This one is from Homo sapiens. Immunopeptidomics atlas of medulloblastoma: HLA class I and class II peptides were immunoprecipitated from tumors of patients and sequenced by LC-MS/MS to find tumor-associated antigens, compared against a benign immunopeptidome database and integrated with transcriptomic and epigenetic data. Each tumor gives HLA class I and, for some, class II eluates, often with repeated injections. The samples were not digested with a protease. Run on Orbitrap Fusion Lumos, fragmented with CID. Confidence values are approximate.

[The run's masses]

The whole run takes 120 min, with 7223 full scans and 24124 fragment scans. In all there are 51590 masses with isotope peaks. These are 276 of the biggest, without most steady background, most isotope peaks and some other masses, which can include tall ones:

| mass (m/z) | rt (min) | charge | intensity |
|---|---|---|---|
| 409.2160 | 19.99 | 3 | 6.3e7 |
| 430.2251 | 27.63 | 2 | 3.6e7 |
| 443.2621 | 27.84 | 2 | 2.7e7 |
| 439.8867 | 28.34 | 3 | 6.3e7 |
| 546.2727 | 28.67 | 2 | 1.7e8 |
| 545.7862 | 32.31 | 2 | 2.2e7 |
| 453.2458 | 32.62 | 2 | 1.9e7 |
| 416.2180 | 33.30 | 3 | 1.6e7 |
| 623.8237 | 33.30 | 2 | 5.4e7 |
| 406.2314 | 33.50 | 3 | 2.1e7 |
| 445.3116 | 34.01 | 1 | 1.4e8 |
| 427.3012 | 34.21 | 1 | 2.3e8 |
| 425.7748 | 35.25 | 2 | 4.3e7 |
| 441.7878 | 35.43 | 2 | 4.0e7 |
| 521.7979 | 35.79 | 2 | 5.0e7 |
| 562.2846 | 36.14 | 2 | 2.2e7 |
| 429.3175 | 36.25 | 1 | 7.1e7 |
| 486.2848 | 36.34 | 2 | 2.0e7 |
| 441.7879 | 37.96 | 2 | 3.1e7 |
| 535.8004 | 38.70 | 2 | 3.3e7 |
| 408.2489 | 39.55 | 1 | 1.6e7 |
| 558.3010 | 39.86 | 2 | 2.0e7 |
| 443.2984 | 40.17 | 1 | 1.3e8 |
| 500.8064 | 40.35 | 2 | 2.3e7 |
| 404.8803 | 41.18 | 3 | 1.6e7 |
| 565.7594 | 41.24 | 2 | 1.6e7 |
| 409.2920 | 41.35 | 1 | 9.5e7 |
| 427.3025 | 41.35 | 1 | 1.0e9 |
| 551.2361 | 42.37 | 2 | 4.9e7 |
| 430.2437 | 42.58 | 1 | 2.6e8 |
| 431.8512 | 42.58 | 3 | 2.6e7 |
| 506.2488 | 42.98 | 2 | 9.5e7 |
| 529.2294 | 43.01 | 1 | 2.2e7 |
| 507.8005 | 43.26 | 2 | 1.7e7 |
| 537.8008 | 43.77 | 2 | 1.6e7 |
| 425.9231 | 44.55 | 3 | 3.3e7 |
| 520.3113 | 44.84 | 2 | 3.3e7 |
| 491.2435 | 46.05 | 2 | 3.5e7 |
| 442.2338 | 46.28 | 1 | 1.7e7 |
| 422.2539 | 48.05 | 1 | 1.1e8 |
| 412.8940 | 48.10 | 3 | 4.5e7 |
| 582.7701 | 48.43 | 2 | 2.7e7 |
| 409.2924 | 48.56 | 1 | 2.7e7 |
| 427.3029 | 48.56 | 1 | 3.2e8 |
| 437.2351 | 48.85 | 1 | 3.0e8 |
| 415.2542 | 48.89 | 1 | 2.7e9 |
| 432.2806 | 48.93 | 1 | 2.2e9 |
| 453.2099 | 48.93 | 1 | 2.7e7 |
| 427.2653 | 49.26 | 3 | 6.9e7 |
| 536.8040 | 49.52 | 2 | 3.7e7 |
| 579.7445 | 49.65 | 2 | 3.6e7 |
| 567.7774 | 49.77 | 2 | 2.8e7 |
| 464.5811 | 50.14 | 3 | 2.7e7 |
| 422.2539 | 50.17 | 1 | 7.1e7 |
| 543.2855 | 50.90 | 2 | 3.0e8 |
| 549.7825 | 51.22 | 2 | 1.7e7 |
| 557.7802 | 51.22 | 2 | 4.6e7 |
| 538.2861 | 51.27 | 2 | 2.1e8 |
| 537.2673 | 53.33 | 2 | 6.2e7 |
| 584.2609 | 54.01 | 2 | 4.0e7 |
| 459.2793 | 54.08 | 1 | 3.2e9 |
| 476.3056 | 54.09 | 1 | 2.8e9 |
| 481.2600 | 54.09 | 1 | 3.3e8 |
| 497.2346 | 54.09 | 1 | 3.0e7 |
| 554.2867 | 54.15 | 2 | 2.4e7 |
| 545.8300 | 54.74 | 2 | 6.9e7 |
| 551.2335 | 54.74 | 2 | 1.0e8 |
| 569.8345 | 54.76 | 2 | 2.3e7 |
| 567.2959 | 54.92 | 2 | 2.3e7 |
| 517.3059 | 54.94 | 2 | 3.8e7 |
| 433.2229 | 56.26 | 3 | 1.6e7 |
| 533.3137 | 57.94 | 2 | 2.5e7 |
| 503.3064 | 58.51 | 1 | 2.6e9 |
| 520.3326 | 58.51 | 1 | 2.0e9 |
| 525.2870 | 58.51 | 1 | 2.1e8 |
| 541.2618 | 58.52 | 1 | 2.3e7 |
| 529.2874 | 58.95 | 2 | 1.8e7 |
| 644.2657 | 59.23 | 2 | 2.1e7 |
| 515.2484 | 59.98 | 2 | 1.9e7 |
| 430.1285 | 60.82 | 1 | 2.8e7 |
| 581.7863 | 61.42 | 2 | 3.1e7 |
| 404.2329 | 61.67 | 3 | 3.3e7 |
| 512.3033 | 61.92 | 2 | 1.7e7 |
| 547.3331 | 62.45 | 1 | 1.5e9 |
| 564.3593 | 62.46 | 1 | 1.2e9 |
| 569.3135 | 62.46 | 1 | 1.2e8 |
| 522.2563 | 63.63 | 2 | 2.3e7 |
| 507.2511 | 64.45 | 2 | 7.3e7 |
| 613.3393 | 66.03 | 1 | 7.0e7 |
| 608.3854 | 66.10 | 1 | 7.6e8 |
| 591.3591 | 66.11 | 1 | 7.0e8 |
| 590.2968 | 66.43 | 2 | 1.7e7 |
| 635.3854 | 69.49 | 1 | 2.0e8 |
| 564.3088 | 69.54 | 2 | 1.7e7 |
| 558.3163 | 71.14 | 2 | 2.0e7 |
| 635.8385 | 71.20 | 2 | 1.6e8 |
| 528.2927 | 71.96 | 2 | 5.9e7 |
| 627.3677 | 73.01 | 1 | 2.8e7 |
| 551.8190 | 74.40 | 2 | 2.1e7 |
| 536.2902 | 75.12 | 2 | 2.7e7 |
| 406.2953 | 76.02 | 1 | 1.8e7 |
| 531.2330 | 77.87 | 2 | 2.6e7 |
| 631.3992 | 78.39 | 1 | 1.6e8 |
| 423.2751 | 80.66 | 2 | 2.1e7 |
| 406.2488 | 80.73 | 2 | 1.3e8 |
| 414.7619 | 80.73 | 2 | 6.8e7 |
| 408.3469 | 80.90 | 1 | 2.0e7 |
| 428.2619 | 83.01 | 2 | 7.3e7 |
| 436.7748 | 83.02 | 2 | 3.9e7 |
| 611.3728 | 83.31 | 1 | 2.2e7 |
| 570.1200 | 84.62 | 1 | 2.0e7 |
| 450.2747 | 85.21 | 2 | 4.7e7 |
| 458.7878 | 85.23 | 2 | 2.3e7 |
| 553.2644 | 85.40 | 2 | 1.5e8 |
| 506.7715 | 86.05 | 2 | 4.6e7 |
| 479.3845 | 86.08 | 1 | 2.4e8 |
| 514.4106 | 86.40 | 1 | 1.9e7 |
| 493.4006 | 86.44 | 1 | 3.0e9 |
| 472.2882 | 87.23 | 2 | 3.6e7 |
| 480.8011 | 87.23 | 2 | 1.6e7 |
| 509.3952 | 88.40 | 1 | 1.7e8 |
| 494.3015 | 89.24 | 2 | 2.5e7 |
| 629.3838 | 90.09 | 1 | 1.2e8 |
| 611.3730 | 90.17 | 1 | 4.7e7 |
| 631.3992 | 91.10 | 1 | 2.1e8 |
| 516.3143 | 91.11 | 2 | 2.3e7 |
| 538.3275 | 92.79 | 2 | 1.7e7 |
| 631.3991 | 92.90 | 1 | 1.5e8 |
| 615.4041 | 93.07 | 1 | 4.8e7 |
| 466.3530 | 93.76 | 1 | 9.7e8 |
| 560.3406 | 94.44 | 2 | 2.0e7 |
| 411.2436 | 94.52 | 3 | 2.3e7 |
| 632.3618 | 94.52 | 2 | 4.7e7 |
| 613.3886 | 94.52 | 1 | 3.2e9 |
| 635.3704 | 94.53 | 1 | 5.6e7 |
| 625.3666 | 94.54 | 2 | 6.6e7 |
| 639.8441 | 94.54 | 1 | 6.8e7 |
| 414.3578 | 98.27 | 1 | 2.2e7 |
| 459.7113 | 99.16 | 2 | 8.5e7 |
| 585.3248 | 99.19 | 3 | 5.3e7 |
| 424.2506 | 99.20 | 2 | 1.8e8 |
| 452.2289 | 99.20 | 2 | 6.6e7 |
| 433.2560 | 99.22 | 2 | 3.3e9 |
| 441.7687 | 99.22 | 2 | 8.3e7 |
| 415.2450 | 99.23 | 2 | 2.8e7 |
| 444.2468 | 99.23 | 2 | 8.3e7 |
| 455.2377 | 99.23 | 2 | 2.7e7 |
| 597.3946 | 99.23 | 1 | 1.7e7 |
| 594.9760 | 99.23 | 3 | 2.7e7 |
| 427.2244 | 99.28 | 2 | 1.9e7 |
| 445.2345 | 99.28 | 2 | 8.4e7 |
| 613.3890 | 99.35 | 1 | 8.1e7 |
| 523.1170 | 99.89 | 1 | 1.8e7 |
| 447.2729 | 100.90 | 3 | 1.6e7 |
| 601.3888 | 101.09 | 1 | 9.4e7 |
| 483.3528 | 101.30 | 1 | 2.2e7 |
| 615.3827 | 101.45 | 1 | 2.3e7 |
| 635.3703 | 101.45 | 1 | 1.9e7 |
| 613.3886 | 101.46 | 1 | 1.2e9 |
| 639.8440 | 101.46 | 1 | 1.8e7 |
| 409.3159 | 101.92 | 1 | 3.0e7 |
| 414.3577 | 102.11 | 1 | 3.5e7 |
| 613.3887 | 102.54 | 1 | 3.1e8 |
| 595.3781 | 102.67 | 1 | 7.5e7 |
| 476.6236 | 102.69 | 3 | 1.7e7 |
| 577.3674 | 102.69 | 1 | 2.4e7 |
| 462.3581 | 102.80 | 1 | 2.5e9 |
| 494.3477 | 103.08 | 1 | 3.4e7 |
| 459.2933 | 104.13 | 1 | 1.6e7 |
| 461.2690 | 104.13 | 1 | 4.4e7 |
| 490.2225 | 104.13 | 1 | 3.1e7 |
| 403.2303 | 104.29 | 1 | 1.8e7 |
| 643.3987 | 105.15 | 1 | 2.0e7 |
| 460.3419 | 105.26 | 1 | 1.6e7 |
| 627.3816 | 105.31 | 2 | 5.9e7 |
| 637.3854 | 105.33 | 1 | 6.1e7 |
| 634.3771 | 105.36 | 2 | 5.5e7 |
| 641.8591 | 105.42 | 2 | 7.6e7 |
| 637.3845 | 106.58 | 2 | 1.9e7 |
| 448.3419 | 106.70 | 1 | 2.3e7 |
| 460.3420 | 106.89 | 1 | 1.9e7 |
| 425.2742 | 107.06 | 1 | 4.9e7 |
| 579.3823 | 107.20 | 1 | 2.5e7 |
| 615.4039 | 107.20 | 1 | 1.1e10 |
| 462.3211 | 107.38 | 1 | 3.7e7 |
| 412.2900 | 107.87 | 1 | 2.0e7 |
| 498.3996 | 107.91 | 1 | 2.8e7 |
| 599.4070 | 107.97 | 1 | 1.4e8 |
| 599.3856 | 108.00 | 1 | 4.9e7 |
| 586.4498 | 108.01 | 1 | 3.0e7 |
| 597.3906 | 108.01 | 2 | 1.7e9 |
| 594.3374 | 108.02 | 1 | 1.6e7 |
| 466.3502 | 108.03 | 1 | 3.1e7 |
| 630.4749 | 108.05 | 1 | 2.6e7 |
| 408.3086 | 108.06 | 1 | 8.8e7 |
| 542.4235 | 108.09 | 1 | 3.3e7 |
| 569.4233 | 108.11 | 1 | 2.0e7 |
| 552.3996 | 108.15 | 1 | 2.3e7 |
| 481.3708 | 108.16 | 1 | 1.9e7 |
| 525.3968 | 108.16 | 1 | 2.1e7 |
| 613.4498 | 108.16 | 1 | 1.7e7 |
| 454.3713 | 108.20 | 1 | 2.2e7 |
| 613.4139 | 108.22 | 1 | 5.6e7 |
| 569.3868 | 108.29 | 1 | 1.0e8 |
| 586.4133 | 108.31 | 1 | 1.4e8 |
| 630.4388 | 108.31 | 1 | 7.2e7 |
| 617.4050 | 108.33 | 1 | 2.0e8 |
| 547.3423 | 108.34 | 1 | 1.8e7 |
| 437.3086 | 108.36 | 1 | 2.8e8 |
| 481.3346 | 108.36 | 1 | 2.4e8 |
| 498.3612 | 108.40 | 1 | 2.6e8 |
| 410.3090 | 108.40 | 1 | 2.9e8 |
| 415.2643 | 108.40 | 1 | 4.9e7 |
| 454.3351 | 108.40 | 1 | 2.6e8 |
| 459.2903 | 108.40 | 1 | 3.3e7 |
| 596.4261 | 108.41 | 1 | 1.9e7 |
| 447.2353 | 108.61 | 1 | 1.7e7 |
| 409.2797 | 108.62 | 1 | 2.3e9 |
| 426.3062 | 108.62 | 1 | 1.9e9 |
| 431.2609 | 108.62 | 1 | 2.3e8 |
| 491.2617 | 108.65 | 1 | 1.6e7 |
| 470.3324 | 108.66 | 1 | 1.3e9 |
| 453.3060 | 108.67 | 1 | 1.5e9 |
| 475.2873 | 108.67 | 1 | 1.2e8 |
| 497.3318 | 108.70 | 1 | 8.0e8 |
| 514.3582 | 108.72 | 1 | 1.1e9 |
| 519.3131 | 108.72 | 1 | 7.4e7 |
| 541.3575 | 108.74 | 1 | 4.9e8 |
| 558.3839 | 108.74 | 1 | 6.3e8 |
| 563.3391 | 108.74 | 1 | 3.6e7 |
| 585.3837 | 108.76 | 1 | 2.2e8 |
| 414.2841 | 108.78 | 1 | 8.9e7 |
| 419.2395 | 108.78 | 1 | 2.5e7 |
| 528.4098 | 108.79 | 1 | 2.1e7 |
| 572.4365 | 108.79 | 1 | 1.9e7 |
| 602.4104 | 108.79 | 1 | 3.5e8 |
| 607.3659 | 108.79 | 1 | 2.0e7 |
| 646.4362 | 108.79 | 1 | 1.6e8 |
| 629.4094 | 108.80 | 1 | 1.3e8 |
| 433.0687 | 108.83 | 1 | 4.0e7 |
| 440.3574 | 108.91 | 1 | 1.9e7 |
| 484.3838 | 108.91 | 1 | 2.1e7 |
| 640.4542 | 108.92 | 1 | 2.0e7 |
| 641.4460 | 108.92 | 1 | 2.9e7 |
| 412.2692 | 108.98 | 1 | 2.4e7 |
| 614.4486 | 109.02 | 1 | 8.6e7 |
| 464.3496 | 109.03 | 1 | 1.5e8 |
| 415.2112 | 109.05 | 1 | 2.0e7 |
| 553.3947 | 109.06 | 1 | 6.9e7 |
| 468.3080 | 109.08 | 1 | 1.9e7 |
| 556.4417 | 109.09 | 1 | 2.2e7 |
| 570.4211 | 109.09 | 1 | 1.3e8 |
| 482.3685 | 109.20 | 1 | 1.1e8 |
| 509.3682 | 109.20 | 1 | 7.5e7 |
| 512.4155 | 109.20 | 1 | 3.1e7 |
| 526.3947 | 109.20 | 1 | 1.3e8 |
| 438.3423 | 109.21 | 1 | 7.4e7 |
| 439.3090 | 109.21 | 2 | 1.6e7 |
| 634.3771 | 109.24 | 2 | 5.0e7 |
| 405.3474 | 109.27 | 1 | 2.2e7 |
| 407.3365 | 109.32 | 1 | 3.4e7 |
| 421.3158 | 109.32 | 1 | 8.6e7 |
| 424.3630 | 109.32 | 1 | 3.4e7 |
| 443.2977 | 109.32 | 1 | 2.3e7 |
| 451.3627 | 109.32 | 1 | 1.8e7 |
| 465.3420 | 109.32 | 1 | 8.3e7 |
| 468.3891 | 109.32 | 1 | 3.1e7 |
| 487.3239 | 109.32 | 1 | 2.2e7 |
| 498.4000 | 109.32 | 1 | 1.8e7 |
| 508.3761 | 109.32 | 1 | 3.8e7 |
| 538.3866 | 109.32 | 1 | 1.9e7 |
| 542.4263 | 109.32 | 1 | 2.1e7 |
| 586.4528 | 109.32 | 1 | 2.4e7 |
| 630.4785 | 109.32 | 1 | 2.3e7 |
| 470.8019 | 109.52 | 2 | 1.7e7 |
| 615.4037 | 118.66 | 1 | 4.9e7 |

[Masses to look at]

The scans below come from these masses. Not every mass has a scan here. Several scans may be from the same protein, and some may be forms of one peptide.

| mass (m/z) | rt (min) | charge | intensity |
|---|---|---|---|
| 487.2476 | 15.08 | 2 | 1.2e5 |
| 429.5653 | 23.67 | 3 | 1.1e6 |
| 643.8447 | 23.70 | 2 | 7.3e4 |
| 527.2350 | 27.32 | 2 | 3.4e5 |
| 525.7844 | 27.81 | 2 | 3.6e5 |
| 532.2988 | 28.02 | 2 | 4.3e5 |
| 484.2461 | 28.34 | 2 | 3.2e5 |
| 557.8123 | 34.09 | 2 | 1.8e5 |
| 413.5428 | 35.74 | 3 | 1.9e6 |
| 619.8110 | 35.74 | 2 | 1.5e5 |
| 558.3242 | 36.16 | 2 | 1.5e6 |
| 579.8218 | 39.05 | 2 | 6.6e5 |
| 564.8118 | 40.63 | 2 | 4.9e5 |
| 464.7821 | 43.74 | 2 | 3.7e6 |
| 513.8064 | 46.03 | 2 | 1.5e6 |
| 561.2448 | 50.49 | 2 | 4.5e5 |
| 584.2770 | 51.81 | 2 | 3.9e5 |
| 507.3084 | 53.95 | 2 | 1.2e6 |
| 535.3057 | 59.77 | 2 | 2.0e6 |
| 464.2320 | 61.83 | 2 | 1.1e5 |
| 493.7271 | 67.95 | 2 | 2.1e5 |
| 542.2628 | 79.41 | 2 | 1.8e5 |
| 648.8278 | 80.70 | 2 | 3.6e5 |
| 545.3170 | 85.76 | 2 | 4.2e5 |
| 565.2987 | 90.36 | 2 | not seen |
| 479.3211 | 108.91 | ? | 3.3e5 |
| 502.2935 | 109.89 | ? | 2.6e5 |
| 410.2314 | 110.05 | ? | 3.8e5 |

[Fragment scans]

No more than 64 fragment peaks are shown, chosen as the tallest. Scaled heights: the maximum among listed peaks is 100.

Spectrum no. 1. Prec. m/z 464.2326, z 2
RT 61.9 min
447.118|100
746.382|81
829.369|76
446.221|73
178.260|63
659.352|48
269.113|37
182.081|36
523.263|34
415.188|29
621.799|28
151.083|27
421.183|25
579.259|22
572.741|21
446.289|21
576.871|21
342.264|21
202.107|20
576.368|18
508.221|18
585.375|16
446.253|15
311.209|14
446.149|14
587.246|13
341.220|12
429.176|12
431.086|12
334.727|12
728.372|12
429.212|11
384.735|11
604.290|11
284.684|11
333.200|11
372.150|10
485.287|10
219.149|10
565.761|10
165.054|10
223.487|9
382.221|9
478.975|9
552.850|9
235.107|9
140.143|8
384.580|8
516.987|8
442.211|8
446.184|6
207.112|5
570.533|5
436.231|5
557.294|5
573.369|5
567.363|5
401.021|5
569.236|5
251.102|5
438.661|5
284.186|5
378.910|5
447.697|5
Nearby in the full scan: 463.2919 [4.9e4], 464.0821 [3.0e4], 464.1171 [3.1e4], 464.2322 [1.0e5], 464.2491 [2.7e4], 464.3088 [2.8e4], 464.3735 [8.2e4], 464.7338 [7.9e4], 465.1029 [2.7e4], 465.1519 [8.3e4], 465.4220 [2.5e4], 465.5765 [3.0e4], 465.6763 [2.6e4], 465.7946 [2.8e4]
Call: QVLGGGFSY [90%]
Peak identities: 182.08: y1, 269.11: y2, 587.25: y6, 341.22: b3, 659.35: b7, 746.38: b8, 251.10: y2-H2O, 569.24: y6-H2O, 728.37: b8-H2O

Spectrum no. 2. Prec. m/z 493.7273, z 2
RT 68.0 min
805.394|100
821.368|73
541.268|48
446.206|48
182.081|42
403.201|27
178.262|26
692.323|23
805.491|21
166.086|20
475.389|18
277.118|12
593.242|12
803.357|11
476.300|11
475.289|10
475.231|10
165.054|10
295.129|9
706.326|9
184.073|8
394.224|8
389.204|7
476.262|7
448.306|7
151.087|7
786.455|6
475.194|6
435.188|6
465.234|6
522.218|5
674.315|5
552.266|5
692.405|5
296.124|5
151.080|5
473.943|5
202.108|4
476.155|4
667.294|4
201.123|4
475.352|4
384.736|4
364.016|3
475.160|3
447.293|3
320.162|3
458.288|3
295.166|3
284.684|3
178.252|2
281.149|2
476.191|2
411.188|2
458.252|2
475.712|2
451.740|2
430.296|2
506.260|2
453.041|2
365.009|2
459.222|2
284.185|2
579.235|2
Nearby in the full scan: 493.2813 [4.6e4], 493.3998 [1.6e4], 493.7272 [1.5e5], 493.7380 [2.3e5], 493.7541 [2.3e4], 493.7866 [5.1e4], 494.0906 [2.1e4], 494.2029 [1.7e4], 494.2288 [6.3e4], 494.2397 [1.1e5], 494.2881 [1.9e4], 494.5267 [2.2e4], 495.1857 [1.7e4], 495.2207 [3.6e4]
Call: FATDSGLEF [99%]
Peak identities: 166.09: y1, 295.13: y2, 465.23: y4, 552.27: y5, 667.29: y6, 320.16: b3, 435.19: b4, 522.22: b5, 579.24: b6, 692.32: b7, 821.37: b8, 277.12: y2-H2O, 674.32: b7-H2O, 803.36: b8-H2O

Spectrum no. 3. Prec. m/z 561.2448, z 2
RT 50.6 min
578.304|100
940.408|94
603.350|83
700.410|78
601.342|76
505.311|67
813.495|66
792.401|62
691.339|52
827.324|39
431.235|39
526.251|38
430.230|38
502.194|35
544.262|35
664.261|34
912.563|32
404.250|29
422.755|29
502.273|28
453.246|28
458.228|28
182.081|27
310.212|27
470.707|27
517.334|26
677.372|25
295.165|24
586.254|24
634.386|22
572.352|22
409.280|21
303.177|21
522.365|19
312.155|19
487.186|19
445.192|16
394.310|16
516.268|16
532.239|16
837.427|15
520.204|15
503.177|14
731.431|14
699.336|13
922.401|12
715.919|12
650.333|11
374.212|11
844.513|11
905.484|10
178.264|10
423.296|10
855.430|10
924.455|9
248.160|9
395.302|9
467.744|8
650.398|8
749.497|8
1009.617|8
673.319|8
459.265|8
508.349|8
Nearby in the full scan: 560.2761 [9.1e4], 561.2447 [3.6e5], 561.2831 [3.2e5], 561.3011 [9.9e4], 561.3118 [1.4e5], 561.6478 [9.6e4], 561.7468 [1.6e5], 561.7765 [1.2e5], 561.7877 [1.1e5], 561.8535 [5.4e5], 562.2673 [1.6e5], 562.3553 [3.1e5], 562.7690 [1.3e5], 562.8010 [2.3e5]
Call: AM[Oxidation]SQETYLY [90%]
Peak identities: 182.08: y1, 295.17: y2, 458.23: y3, 664.26: b6, 827.32: b7, 940.41: b8, 922.40: b8-H2O
Likely also present: IPVLVVQAQR [z=2] - 303.18: y2, 310.21: b3, 374.21: y3, 423.30: b4, 502.27: y4, 522.37: b5, 601.34: y5, 700.41: y6, 749.50: b7, 813.50: y7, 912.56: y8, 1009.62: y9

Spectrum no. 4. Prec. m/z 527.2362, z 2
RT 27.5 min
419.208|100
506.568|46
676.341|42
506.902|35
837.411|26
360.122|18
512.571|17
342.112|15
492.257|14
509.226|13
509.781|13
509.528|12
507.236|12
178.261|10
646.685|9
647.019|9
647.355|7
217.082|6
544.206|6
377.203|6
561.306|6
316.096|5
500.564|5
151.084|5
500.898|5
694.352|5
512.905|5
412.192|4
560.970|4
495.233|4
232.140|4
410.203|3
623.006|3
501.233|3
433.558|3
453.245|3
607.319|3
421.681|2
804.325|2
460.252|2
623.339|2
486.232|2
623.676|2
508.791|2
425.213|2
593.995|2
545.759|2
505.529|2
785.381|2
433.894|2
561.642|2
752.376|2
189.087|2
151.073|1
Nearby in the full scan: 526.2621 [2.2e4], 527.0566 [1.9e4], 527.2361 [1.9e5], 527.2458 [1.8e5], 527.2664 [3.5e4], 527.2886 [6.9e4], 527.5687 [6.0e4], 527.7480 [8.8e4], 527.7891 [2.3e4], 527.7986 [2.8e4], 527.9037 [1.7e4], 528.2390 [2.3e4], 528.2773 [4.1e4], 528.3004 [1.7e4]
Call: ETM[Oxidation]PSPYGR [99%]
Peak identities: 232.14: y2, 492.26: y4, 676.34: y6, 412.19: y7^2, 360.12: b3-H2O, 544.21: b5-H2O, 804.33: b7-H2O

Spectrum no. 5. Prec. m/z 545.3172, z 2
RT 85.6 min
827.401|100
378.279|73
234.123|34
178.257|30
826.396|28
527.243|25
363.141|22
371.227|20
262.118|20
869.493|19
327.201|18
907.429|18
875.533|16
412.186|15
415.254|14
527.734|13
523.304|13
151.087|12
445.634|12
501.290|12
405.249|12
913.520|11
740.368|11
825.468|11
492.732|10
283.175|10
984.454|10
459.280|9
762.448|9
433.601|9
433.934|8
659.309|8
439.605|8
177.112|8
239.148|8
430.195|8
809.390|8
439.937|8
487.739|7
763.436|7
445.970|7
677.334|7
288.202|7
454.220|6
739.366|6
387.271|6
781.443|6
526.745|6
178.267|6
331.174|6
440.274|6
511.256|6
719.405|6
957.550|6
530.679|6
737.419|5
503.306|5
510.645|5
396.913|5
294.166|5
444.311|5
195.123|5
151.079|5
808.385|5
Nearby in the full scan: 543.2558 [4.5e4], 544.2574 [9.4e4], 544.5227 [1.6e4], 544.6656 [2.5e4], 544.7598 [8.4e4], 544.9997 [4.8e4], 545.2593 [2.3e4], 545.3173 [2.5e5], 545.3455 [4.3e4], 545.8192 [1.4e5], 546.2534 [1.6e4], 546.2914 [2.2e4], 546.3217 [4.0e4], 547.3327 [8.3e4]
Call: DVIDFLVLR [90%]
Peak identities: 288.20: y2, 387.27: y3, 762.45: y6, 875.53: y7

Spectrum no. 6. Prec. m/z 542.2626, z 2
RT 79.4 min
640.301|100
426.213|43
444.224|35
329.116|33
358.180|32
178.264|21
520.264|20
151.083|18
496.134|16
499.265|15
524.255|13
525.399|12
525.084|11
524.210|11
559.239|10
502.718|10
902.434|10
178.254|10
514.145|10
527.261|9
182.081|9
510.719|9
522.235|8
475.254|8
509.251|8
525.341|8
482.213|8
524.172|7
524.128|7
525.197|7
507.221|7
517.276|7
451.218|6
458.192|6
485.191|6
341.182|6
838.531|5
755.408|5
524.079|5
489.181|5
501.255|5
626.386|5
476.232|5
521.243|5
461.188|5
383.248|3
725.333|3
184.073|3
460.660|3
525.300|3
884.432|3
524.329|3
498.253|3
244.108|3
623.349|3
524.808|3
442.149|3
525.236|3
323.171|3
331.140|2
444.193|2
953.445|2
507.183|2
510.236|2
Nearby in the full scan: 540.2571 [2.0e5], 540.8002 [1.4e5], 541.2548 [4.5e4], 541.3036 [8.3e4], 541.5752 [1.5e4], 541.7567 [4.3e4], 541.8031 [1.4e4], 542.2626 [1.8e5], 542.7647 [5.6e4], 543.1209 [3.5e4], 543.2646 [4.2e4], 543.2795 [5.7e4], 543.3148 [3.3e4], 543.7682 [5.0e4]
Call: GWSITPLM[Oxidation]Y [50%]; or GWSITPIM[Oxidation]Y [50%]
The sequence fits with Ile and with Leu.
Peak identities, assuming the first: 182.08: y1, 329.12: y2, 640.30: y5, 244.11: b2, 331.14: b3, 444.22: b4, 755.41: b7, 475.25: y4-CH4SO, 521.24: y4-H2O, 426.21: b4-H2O, 527.26: b5-H2O, 884.43: b8-H2O, 358.18: internal-PLM[Oxidation]

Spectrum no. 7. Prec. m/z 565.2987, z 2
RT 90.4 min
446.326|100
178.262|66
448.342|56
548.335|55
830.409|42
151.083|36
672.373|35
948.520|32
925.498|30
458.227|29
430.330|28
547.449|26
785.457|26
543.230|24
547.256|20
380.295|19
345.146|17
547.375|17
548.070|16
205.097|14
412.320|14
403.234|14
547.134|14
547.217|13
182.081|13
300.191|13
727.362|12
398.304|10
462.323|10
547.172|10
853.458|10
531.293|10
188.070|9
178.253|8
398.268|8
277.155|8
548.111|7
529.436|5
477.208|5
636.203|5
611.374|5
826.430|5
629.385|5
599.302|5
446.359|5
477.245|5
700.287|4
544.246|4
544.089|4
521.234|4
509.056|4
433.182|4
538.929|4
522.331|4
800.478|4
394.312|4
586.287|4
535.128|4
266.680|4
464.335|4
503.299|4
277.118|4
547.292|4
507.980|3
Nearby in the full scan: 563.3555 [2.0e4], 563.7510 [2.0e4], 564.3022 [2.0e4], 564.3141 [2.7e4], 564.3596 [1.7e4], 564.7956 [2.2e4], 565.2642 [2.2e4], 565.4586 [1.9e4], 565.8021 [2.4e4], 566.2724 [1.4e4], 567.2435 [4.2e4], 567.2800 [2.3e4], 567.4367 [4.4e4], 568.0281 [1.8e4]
Call: SVLPFQIYY [99%]
Peak identities: 182.08: y1, 345.15: y2, 458.23: y3, 586.29: y4, 830.41: y6, 300.19: b3, 672.37: b6, 785.46: b7, 948.52: b8
Likely also present: EENLLQVVW [z=2] - 205.10: y1, 403.23: y3, 531.29: y4, 599.30: b5, 727.36: b6, 826.43: b7, 925.50: b8

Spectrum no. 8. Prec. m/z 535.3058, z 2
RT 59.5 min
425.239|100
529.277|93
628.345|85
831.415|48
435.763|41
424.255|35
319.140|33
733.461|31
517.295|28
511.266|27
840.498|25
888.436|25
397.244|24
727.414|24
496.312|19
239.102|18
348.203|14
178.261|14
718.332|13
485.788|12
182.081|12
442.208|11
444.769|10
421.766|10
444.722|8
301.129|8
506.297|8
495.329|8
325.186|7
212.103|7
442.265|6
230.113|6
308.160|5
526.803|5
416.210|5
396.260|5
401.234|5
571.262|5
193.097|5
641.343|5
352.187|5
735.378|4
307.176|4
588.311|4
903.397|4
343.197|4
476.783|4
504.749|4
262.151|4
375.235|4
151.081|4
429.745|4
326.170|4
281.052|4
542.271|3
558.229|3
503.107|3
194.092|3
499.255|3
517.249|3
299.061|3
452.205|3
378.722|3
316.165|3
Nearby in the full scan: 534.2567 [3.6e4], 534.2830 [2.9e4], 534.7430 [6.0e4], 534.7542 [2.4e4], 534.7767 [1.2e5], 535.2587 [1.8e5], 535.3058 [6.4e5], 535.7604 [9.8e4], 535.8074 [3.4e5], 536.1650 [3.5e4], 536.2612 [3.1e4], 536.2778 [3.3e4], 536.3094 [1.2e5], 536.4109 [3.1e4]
Call: QTLVVPLHY [99%]
Peak identities: 182.08: y1, 319.14: y2, 529.28: y4, 628.35: y5, 727.41: y6, 840.50: y7, 230.11: b2, 343.20: b3, 442.27: b4, 444.77: b8^2, 301.13: y2-H2O, 511.27: y4-H2O, 212.10: b2-H2O, 325.19: b3-H2O, 326.17: b3-NH3, 424.26: b4-H2O, 425.24: b4-NH3, 733.46: b7-H2O, 435.76: b8-H2O^2, 348.20: internal-PLH

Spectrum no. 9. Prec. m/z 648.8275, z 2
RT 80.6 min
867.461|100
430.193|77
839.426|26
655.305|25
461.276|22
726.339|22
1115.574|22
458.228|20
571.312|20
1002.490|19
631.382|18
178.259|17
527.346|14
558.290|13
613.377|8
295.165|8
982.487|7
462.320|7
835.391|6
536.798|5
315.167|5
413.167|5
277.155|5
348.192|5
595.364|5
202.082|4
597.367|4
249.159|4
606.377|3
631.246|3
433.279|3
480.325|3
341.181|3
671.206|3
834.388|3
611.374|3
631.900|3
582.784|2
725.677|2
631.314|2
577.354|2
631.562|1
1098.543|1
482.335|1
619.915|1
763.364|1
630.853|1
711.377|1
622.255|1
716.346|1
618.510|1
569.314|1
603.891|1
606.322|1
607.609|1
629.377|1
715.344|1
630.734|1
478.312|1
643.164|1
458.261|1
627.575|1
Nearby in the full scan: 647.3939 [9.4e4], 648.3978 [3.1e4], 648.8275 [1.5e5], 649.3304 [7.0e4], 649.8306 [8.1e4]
Call: SNLDPGAALYLY [99%]
Peak identities: 295.17: y2, 458.23: y3, 571.31: y4, 867.46: y8, 982.49: y9, 202.08: b2, 315.17: b3, 430.19: b4, 655.31: b7, 726.34: b8, 839.43: b9, 1002.49: b10, 1115.57: b11, 277.16: y2-H2O, 413.17: b4-NH3, 1098.54: b11-NH3, 348.19: internal-ALY, 461.28: internal-ALYL

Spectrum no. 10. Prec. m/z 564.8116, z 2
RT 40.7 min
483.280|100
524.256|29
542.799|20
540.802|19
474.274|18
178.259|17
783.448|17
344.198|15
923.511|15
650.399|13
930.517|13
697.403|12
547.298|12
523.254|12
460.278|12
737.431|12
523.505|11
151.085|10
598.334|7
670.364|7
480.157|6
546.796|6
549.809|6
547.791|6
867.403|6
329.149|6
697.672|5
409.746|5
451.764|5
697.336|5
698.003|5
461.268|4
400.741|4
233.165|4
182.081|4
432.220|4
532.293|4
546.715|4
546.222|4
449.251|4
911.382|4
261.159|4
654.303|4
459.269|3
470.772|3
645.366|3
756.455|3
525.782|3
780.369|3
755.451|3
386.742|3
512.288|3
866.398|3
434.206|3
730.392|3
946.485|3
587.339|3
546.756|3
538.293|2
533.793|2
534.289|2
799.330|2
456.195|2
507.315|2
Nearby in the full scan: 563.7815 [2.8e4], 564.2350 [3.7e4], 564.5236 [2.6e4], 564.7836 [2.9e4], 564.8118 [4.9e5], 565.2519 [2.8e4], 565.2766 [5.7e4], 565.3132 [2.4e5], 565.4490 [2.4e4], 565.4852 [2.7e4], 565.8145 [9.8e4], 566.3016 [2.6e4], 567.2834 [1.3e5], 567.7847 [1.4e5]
Call: STSRVRLFY [99%]
Peak identities: 182.08: y1, 329.15: y2, 598.33: y4, 697.40: y5, 470.77: y7^2, 432.22: b4, 344.20: b6^2, 400.74: b7^2, 474.27: b8^2, 923.51: y7-NH3, 512.29: y8-H2O^2, 670.36: b6-NH3, 783.45: b7-NH3, 930.52: b8-NH3

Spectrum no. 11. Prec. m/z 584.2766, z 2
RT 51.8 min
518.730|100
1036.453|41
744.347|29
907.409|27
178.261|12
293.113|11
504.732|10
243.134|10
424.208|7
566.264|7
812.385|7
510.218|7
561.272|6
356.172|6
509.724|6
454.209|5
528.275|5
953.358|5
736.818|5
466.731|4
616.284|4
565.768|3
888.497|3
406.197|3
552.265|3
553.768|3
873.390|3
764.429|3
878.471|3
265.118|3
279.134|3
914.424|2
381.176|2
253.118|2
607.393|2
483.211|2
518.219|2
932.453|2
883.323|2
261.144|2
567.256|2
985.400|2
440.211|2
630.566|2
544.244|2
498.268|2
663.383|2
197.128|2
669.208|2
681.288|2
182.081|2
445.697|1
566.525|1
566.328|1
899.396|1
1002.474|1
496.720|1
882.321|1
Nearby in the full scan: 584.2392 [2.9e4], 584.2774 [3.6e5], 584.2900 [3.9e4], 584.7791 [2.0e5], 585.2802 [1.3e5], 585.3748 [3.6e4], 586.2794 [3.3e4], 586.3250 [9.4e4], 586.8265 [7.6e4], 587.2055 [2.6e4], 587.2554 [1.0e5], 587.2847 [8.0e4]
Call: FAHPYQYEL [99%]
Peak identities: 261.14: y2, 424.21: y3, 552.27: y4, 812.39: y6, 356.17: b3, 616.28: b5, 744.35: b6, 907.41: b7, 454.21: b7^2, 1036.45: b8, 518.73: b8^2, 243.13: y2-H2O, 406.20: y3-H2O, 1002.47: y8-H2O, 445.70: b7-NH3^2, 509.72: b8-H2O^2, 510.22: b8-NH3^2, 265.12: internal-YE-CO, 293.11: internal-YE, 681.29: internal-PYQYE

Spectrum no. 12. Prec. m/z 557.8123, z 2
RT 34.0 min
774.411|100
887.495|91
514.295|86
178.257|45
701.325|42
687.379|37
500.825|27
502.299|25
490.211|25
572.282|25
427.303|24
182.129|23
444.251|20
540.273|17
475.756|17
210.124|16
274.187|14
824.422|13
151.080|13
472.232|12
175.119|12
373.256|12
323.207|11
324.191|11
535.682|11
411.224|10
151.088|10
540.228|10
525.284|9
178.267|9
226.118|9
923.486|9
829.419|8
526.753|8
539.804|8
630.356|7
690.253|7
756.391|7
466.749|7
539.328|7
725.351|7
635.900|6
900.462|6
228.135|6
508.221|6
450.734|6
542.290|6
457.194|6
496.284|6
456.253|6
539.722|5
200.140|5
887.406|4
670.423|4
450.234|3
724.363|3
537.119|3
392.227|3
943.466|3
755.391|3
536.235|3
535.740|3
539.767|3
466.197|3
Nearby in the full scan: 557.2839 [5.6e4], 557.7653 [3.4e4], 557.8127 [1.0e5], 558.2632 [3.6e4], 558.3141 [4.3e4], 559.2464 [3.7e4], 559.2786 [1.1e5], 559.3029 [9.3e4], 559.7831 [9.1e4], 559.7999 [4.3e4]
Call: QVISGQEVVR [99%]
Peak identities: 175.12: y1, 274.19: y2, 373.26: y3, 502.30: y4, 630.36: y5, 687.38: y6, 774.41: y7, 887.50: y8, 444.25: y8^2, 228.14: b2, 210.12: b2-H2O, 323.21: b3-H2O, 324.19: b3-NH3, 411.22: b4-NH3, 724.36: b7-H2O, 725.35: b7-NH3, 824.42: b8-NH3, 923.49: b9-NH3, 200.14: a2

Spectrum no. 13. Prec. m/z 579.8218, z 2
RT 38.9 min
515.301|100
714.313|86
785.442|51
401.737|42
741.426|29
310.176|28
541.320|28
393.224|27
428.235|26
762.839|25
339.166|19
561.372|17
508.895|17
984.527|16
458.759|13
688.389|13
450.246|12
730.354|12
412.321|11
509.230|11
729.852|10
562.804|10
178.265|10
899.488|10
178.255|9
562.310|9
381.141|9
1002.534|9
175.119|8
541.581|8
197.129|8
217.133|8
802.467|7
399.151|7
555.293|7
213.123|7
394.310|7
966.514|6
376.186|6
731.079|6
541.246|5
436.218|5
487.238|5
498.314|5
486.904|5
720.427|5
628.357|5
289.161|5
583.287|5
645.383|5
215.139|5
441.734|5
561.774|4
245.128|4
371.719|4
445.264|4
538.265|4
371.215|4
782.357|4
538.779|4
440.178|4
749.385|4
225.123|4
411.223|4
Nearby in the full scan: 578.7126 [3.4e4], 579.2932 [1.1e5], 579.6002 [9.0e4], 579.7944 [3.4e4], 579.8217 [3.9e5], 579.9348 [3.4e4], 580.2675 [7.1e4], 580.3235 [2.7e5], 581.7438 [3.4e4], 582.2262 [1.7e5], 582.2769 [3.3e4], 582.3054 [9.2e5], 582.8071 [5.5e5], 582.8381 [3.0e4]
Call: ELNPFINRR [99%]
Peak identities: 175.12: y1, 445.26: y3, 802.47: y6, 401.74: y6^2, 458.76: y7^2, 515.30: y8^2, 984.53: b8, 428.24: y3-NH3, 541.32: y4-NH3, 688.39: y5-NH3, 785.44: y6-NH3, 393.22: y6-NH3^2, 899.49: y7-NH3, 450.25: y7-NH3^2, 225.12: b2-H2O, 339.17: b3-H2O, 436.22: b4-H2O, 583.29: b5-H2O, 966.51: b8-H2O, 215.14: a2, 217.13: internal-PF-CO, 245.13: internal-PF, 628.36: internal-PFINR

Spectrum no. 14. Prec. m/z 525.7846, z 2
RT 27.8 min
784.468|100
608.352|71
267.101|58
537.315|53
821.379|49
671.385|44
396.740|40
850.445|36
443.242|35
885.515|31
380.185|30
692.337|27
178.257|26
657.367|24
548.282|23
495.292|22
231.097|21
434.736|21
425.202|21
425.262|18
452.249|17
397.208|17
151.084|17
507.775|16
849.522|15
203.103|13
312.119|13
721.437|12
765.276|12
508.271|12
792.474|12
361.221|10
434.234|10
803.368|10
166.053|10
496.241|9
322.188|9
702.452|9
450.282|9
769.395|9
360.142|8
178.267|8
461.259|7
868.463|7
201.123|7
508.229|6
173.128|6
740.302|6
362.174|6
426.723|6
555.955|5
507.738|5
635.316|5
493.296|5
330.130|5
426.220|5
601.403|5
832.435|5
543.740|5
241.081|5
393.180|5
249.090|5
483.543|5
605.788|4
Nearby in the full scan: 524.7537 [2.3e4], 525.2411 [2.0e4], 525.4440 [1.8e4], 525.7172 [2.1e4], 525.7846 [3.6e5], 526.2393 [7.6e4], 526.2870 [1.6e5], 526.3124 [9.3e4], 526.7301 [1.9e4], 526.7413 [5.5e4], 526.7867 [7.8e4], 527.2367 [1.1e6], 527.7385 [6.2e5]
Call: TVNRTVITM[Oxidation] [90%]
Peak identities: 166.05: y1, 267.10: y2, 380.19: y3, 850.45: y7, 201.12: b2, 671.39: b6, 784.47: b7, 885.52: b8, 203.10: y2-CH4SO, 249.09: y2-H2O, 362.17: y3-H2O, 832.44: y7-H2O, 173.13: a2
Likely also present: EEALASKRF [z=2] - 322.19: y2, 330.13: b3, 450.28: y3, 537.32: y4, 608.35: y5, 721.44: y6, 792.47: y7

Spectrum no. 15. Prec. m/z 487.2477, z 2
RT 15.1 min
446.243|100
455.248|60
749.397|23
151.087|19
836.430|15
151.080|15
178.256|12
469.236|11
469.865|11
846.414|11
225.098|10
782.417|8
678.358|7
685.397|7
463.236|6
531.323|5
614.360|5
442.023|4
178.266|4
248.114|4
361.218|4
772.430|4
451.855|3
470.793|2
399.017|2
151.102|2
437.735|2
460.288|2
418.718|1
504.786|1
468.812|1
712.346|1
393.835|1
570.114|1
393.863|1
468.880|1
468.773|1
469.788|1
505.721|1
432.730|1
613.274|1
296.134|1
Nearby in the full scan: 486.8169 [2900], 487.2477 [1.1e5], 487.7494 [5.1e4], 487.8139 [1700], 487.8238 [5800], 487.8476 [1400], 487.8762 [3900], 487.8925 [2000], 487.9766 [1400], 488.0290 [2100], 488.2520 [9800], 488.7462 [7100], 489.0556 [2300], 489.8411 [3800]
Call: HSAM[Oxidation]AVVSR [99%]
Peak identities: 361.22: y3, 460.29: y4, 531.32: y5, 678.36: y6, 749.40: y7, 836.43: y8, 418.72: y8^2, 225.10: b2, 296.13: b3, 613.27: b6, 712.35: b7, 614.36: y6-CH4SO, 685.40: y7-CH4SO, 772.43: y8-CH4SO, 455.25: parent-CH4SO^2

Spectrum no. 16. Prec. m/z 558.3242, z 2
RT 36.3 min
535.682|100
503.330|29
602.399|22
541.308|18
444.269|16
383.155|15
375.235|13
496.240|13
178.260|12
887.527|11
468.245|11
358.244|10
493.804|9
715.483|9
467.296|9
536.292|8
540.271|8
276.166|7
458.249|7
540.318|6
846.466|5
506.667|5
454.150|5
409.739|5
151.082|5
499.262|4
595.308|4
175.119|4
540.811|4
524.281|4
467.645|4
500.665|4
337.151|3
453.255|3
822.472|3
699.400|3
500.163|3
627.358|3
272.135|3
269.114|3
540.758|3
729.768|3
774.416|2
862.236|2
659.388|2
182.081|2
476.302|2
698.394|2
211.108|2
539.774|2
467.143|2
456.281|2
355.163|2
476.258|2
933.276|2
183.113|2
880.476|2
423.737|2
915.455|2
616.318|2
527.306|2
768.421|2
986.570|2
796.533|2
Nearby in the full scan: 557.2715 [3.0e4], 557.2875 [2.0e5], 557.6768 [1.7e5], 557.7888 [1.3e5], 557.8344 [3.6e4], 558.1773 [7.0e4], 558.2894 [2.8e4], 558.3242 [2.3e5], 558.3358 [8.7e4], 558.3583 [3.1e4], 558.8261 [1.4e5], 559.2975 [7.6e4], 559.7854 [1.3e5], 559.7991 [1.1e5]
Call: EVGDIVKVTR [99%]
Peak identities: 175.12: y1, 276.17: y2, 375.24: y3, 503.33: y4, 602.40: y5, 715.48: y6, 358.24: y6^2, 887.53: y8, 444.27: y8^2, 493.80: y9^2, 211.11: b2-H2O, 383.16: b4-H2O, 496.24: b5-H2O, 595.31: b6-H2O, 822.47: b8-H2O, 456.28: internal-DIVK

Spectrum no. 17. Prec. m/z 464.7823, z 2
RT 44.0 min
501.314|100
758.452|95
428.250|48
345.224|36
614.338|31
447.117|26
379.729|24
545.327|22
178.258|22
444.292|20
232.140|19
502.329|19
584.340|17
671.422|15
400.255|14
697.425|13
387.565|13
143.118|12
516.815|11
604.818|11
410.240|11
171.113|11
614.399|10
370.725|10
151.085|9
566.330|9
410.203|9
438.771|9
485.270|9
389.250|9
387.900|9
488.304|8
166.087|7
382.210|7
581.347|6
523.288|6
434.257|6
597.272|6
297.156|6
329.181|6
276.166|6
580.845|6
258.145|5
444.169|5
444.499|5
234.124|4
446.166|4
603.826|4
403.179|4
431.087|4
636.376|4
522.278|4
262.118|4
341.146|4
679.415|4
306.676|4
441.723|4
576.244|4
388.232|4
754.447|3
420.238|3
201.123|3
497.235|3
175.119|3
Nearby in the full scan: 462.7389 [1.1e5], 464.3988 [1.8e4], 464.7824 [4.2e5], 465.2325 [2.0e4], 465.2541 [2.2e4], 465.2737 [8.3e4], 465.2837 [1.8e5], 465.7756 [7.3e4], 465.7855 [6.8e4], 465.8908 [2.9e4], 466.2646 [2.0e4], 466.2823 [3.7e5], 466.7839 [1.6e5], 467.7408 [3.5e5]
Call: AVSGLGVIGR [99%]
Peak identities: 175.12: y1, 232.14: y2, 345.22: y3, 444.29: y4, 501.31: y5, 614.40: y6, 671.42: y7, 758.45: y8, 379.73: y8^2, 171.11: b2, 258.15: b3, 428.25: b5, 485.27: b6, 584.34: b7, 697.43: b8, 754.45: b9, 370.73: y8-H2O^2, 297.16: b4-H2O, 410.24: b5-H2O, 566.33: b7-H2O, 679.42: b8-H2O, 143.12: a2, 400.26: a5

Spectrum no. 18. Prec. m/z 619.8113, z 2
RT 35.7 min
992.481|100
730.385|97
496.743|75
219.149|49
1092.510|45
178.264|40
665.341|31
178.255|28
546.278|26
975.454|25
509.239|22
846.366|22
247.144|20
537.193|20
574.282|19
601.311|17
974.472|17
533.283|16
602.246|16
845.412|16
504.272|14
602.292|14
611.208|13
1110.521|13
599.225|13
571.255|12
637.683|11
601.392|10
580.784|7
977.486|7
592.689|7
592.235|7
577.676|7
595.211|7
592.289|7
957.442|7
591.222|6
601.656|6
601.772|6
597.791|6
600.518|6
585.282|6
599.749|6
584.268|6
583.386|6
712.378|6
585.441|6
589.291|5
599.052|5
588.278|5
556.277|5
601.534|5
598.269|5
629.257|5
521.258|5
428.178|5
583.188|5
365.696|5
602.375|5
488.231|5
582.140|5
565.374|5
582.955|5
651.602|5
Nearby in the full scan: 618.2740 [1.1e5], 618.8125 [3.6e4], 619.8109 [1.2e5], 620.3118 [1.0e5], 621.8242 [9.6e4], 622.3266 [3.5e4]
Call: FVFDRPTNDK [99%]
Peak identities: 574.28: y5, 730.39: y6, 365.70: y6^2, 845.41: y7, 992.48: y8, 496.74: y8^2, 546.28: y9^2, 247.14: b2, 509.24: b4, 665.34: b5, 977.49: b8, 1092.51: b9, 556.28: y5-H2O, 712.38: y6-H2O, 974.47: y8-H2O, 975.45: y8-NH3, 488.23: y8-NH3^2, 219.15: a2, 428.18: internal-PTND

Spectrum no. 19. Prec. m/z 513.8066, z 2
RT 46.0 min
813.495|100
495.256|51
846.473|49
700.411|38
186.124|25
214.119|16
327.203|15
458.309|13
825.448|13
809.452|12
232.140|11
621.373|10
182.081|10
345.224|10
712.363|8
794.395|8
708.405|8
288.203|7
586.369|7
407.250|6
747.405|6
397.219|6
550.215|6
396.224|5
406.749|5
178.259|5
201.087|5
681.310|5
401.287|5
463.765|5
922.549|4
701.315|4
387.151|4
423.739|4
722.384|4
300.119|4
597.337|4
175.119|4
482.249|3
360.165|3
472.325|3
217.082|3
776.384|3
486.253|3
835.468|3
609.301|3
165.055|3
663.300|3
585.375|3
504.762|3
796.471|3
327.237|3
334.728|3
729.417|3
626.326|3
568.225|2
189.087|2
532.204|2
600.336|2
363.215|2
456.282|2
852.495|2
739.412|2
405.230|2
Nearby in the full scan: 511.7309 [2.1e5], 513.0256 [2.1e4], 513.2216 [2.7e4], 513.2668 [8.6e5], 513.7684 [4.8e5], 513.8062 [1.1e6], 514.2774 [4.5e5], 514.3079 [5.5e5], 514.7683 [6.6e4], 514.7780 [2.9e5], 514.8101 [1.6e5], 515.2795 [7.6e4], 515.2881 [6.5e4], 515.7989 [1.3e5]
Call: NVINNAILR [99%]
Peak identities: 175.12: y1, 288.20: y2, 401.29: y3, 472.33: y4, 586.37: y5, 700.41: y6, 813.50: y7, 407.25: y7^2, 214.12: b2, 327.20: b3, 626.33: b6, 739.41: b7, 852.50: b8, 796.47: y7-NH3, 609.30: b6-NH3, 722.38: b7-NH3, 835.47: b8-NH3, 186.12: a2
Likely also present: DTTSYLIGR [z=2] - 217.08: b2, 232.14: y2, 345.22: y3, 458.31: y4, 568.23: b5, 621.37: y5, 681.31: b6, 708.41: y6, 794.40: b7, 809.45: y7

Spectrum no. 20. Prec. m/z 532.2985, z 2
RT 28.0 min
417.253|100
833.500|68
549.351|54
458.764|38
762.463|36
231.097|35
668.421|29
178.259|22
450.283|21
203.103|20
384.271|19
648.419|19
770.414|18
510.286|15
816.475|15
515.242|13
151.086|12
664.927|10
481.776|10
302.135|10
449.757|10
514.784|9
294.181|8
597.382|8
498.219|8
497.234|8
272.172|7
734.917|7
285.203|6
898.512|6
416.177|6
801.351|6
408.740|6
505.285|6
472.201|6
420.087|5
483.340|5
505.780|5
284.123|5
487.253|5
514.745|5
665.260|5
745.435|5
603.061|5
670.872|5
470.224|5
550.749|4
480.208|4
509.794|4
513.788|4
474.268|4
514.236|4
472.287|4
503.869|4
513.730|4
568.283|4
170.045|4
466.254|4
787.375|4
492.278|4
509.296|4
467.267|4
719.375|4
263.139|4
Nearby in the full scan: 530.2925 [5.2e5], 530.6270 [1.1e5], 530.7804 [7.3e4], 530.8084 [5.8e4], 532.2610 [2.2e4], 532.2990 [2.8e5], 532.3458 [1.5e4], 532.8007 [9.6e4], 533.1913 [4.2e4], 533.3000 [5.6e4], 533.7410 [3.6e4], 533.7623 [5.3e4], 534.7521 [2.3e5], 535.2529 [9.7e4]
Call: TEANVVRKF [99%]
Peak identities: 294.18: y2, 450.28: y3, 549.35: y4, 648.42: y5, 762.46: y6, 833.50: y7, 417.25: y7^2, 481.78: y8^2, 231.10: b2, 302.14: b3, 416.18: b4, 515.24: b5, 770.41: b7, 898.51: b8, 449.76: b8^2, 745.44: y6-NH3, 816.48: y7-NH3, 408.74: y7-NH3^2, 284.12: b3-H2O, 497.23: b5-H2O, 498.22: b5-NH3, 203.10: a2, 487.25: a5, 285.20: internal-RK, 384.27: internal-VRK, 483.34: internal-VVRK

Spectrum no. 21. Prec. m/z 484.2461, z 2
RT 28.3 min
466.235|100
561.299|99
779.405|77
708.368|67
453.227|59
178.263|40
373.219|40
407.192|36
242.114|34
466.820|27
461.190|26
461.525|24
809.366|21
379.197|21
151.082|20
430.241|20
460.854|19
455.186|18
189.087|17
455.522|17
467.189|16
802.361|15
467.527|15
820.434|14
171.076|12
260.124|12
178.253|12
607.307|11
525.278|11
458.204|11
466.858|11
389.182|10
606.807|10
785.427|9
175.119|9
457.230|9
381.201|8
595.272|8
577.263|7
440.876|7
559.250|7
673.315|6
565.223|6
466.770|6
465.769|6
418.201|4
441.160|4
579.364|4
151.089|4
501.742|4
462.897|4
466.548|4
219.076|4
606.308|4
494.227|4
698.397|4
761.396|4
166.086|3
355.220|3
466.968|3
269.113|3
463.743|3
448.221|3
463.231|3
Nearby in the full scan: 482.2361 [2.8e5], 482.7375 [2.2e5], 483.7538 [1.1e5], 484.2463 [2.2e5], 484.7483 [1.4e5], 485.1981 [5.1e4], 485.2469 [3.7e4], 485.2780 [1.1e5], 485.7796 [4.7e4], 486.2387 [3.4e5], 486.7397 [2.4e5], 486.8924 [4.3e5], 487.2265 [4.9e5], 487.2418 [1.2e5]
Call: TSAFSTPTR [99%]
Peak identities: 175.12: y1, 373.22: y3, 561.30: y5, 708.37: y6, 779.41: y7, 189.09: b2, 260.12: b3, 407.19: b4, 494.23: b5, 595.27: b6, 761.40: y7-H2O, 381.20: y7-H2O^2, 171.08: b2-H2O, 242.11: b3-H2O, 389.18: b4-H2O, 577.26: b6-H2O, 379.20: a4

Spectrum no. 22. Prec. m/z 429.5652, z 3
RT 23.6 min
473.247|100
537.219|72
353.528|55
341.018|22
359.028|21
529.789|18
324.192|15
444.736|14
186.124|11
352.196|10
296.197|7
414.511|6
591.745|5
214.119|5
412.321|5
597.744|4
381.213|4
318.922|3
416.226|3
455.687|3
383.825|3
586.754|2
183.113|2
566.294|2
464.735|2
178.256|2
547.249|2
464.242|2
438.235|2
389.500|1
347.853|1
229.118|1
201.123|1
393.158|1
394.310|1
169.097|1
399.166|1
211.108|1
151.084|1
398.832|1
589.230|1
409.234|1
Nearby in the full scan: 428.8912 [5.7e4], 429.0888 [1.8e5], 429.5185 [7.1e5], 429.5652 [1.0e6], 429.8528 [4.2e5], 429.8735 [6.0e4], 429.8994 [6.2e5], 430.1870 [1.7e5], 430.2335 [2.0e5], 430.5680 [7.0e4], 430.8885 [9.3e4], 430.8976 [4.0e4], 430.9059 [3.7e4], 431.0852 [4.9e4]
Call: EVIGGQGSRVER [90%]
Peak identities: 352.20: y6^2, 416.23: y7^2, 444.74: y8^2, 473.25: y9^2, 529.79: y10^2, 353.53: y10^3, 229.12: b2, 464.24: y9-H2O^2, 464.74: y9-NH3^2, 211.11: b2-H2O, 324.19: b3-H2O, 381.21: b4-H2O, 438.24: b5-H2O, 566.29: b6-H2O, 201.12: a2

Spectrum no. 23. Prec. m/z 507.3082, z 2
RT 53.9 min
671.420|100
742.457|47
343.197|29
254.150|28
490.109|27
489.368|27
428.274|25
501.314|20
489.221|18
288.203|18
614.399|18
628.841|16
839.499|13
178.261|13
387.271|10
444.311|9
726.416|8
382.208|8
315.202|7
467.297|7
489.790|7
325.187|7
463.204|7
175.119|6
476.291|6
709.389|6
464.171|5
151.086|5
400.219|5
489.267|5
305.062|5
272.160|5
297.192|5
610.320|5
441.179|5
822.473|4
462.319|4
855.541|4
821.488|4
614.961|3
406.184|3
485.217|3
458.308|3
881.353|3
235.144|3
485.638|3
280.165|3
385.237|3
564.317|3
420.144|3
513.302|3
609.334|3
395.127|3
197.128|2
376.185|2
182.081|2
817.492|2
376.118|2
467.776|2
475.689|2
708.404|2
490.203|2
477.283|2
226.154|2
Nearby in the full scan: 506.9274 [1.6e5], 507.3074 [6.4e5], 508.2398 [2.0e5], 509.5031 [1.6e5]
Call: GTIAGLNVLR [99%]
Peak identities: 175.12: y1, 288.20: y2, 387.27: y3, 501.31: y4, 614.40: y5, 671.42: y6, 742.46: y7, 855.54: y8, 428.27: y8^2, 272.16: b3, 343.20: b4, 400.22: b5, 513.30: b6, 726.42: b8, 839.50: b9, 254.15: b3-H2O, 325.19: b4-H2O, 382.21: b5-H2O, 609.33: b7-H2O, 610.32: b7-NH3, 708.40: b8-H2O, 709.39: b8-NH3, 821.49: b9-H2O, 822.47: b9-NH3, 315.20: a4

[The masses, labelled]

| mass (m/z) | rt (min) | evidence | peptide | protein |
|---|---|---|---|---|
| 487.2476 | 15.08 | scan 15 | HSAM[Oxidation]AVVSR | HECTD1 |
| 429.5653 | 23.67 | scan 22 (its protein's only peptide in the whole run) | EVIGGQGSRVER | CPNE9 (rests on one peptide) |
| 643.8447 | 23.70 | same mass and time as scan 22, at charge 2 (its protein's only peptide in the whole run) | EVIGGQGSRVER | CPNE9 (rests on one peptide) |
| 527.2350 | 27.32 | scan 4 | ETM[Oxidation]PSPYGR | TOP2B |
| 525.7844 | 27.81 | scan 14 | TVNRTVITM[Oxidation] | DOCK2 |
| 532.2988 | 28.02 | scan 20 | TEANVVRKF | QSOX1 |
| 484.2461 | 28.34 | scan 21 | TSAFSTPTR | PHIP |
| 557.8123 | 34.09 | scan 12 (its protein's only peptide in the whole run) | QVISGQEVVR | PPIG (rests on one peptide) |
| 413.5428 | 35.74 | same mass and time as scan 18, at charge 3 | FVFDRPTNDK | GBP4 (or a close relative) |
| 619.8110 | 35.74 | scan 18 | FVFDRPTNDK | GBP4 (or a close relative) |
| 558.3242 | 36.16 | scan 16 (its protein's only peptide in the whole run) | EVGDIVKVTR | CRKL (rests on one peptide) |
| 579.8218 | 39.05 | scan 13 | ELNPFINRR | MGP |
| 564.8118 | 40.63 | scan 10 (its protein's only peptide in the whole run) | STSRVRLFY | PDE6D (rests on one peptide) |
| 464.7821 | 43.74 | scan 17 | AVSGLGVIGR | TOP2B |
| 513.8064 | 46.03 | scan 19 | NVINNAILR | ABCA1 |
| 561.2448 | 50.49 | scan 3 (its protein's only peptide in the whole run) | AM[Oxidation]SQETYLY | VPS35L (rests on one peptide) |
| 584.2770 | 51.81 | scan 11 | FAHPYQYEL | EXOSC10 |
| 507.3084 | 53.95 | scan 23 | GTIAGLNVLR | HSPA8 |
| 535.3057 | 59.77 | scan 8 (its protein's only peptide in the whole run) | QTLVVPLHY | EGFL8 (rests on one peptide) |
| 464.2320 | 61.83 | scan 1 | QVLGGGFSY | QSOX1 |
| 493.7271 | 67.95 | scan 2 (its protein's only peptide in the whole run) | FATDSGLEF | ZNF592 (rests on one peptide) |
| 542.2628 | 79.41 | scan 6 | GWSITPLM[Oxidation]Y (I or L uncertain) | ABCA1 (or a close relative) |
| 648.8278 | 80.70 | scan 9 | SNLDPGAALYLY | BARHL1 |
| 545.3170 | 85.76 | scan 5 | DVIDFLVLR | PHIP (or a close relative) |
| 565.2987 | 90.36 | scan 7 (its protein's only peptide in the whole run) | SVLPFQIYY | P2RY8 (rests on one peptide) |
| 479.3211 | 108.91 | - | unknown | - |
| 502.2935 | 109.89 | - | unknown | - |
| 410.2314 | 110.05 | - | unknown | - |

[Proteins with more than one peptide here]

- Scans 1 and 20: 2 peptides of Sulfhydryl oxidase 1 (QSOX1, O00391). These scans cover residues 221-229 and 699-707 of its 747 residues.
- Scans 4 and 17: 2 peptides of DNA topoisomerase 2-beta (TOP2B, Q02880). These scans cover residues 490-499 and 1232-1240 of its 1626 residues.
- Scans 5 and 21: 2 peptides of PH-interacting protein (PHIP, Q8WWQ0). These scans cover residues 1047-1055 and 1475-1483 of its 1821 residues. 1 of the peptides could also come from a close relative.
- Scans 6 and 19: 2 peptides of Phospholipid-transporting ATPase ABCA1 (ABCA1, O95477). These scans cover residues 1607-1615 and 1746-1754 of its 2261 residues. 1 of the peptides could also come from a close relative.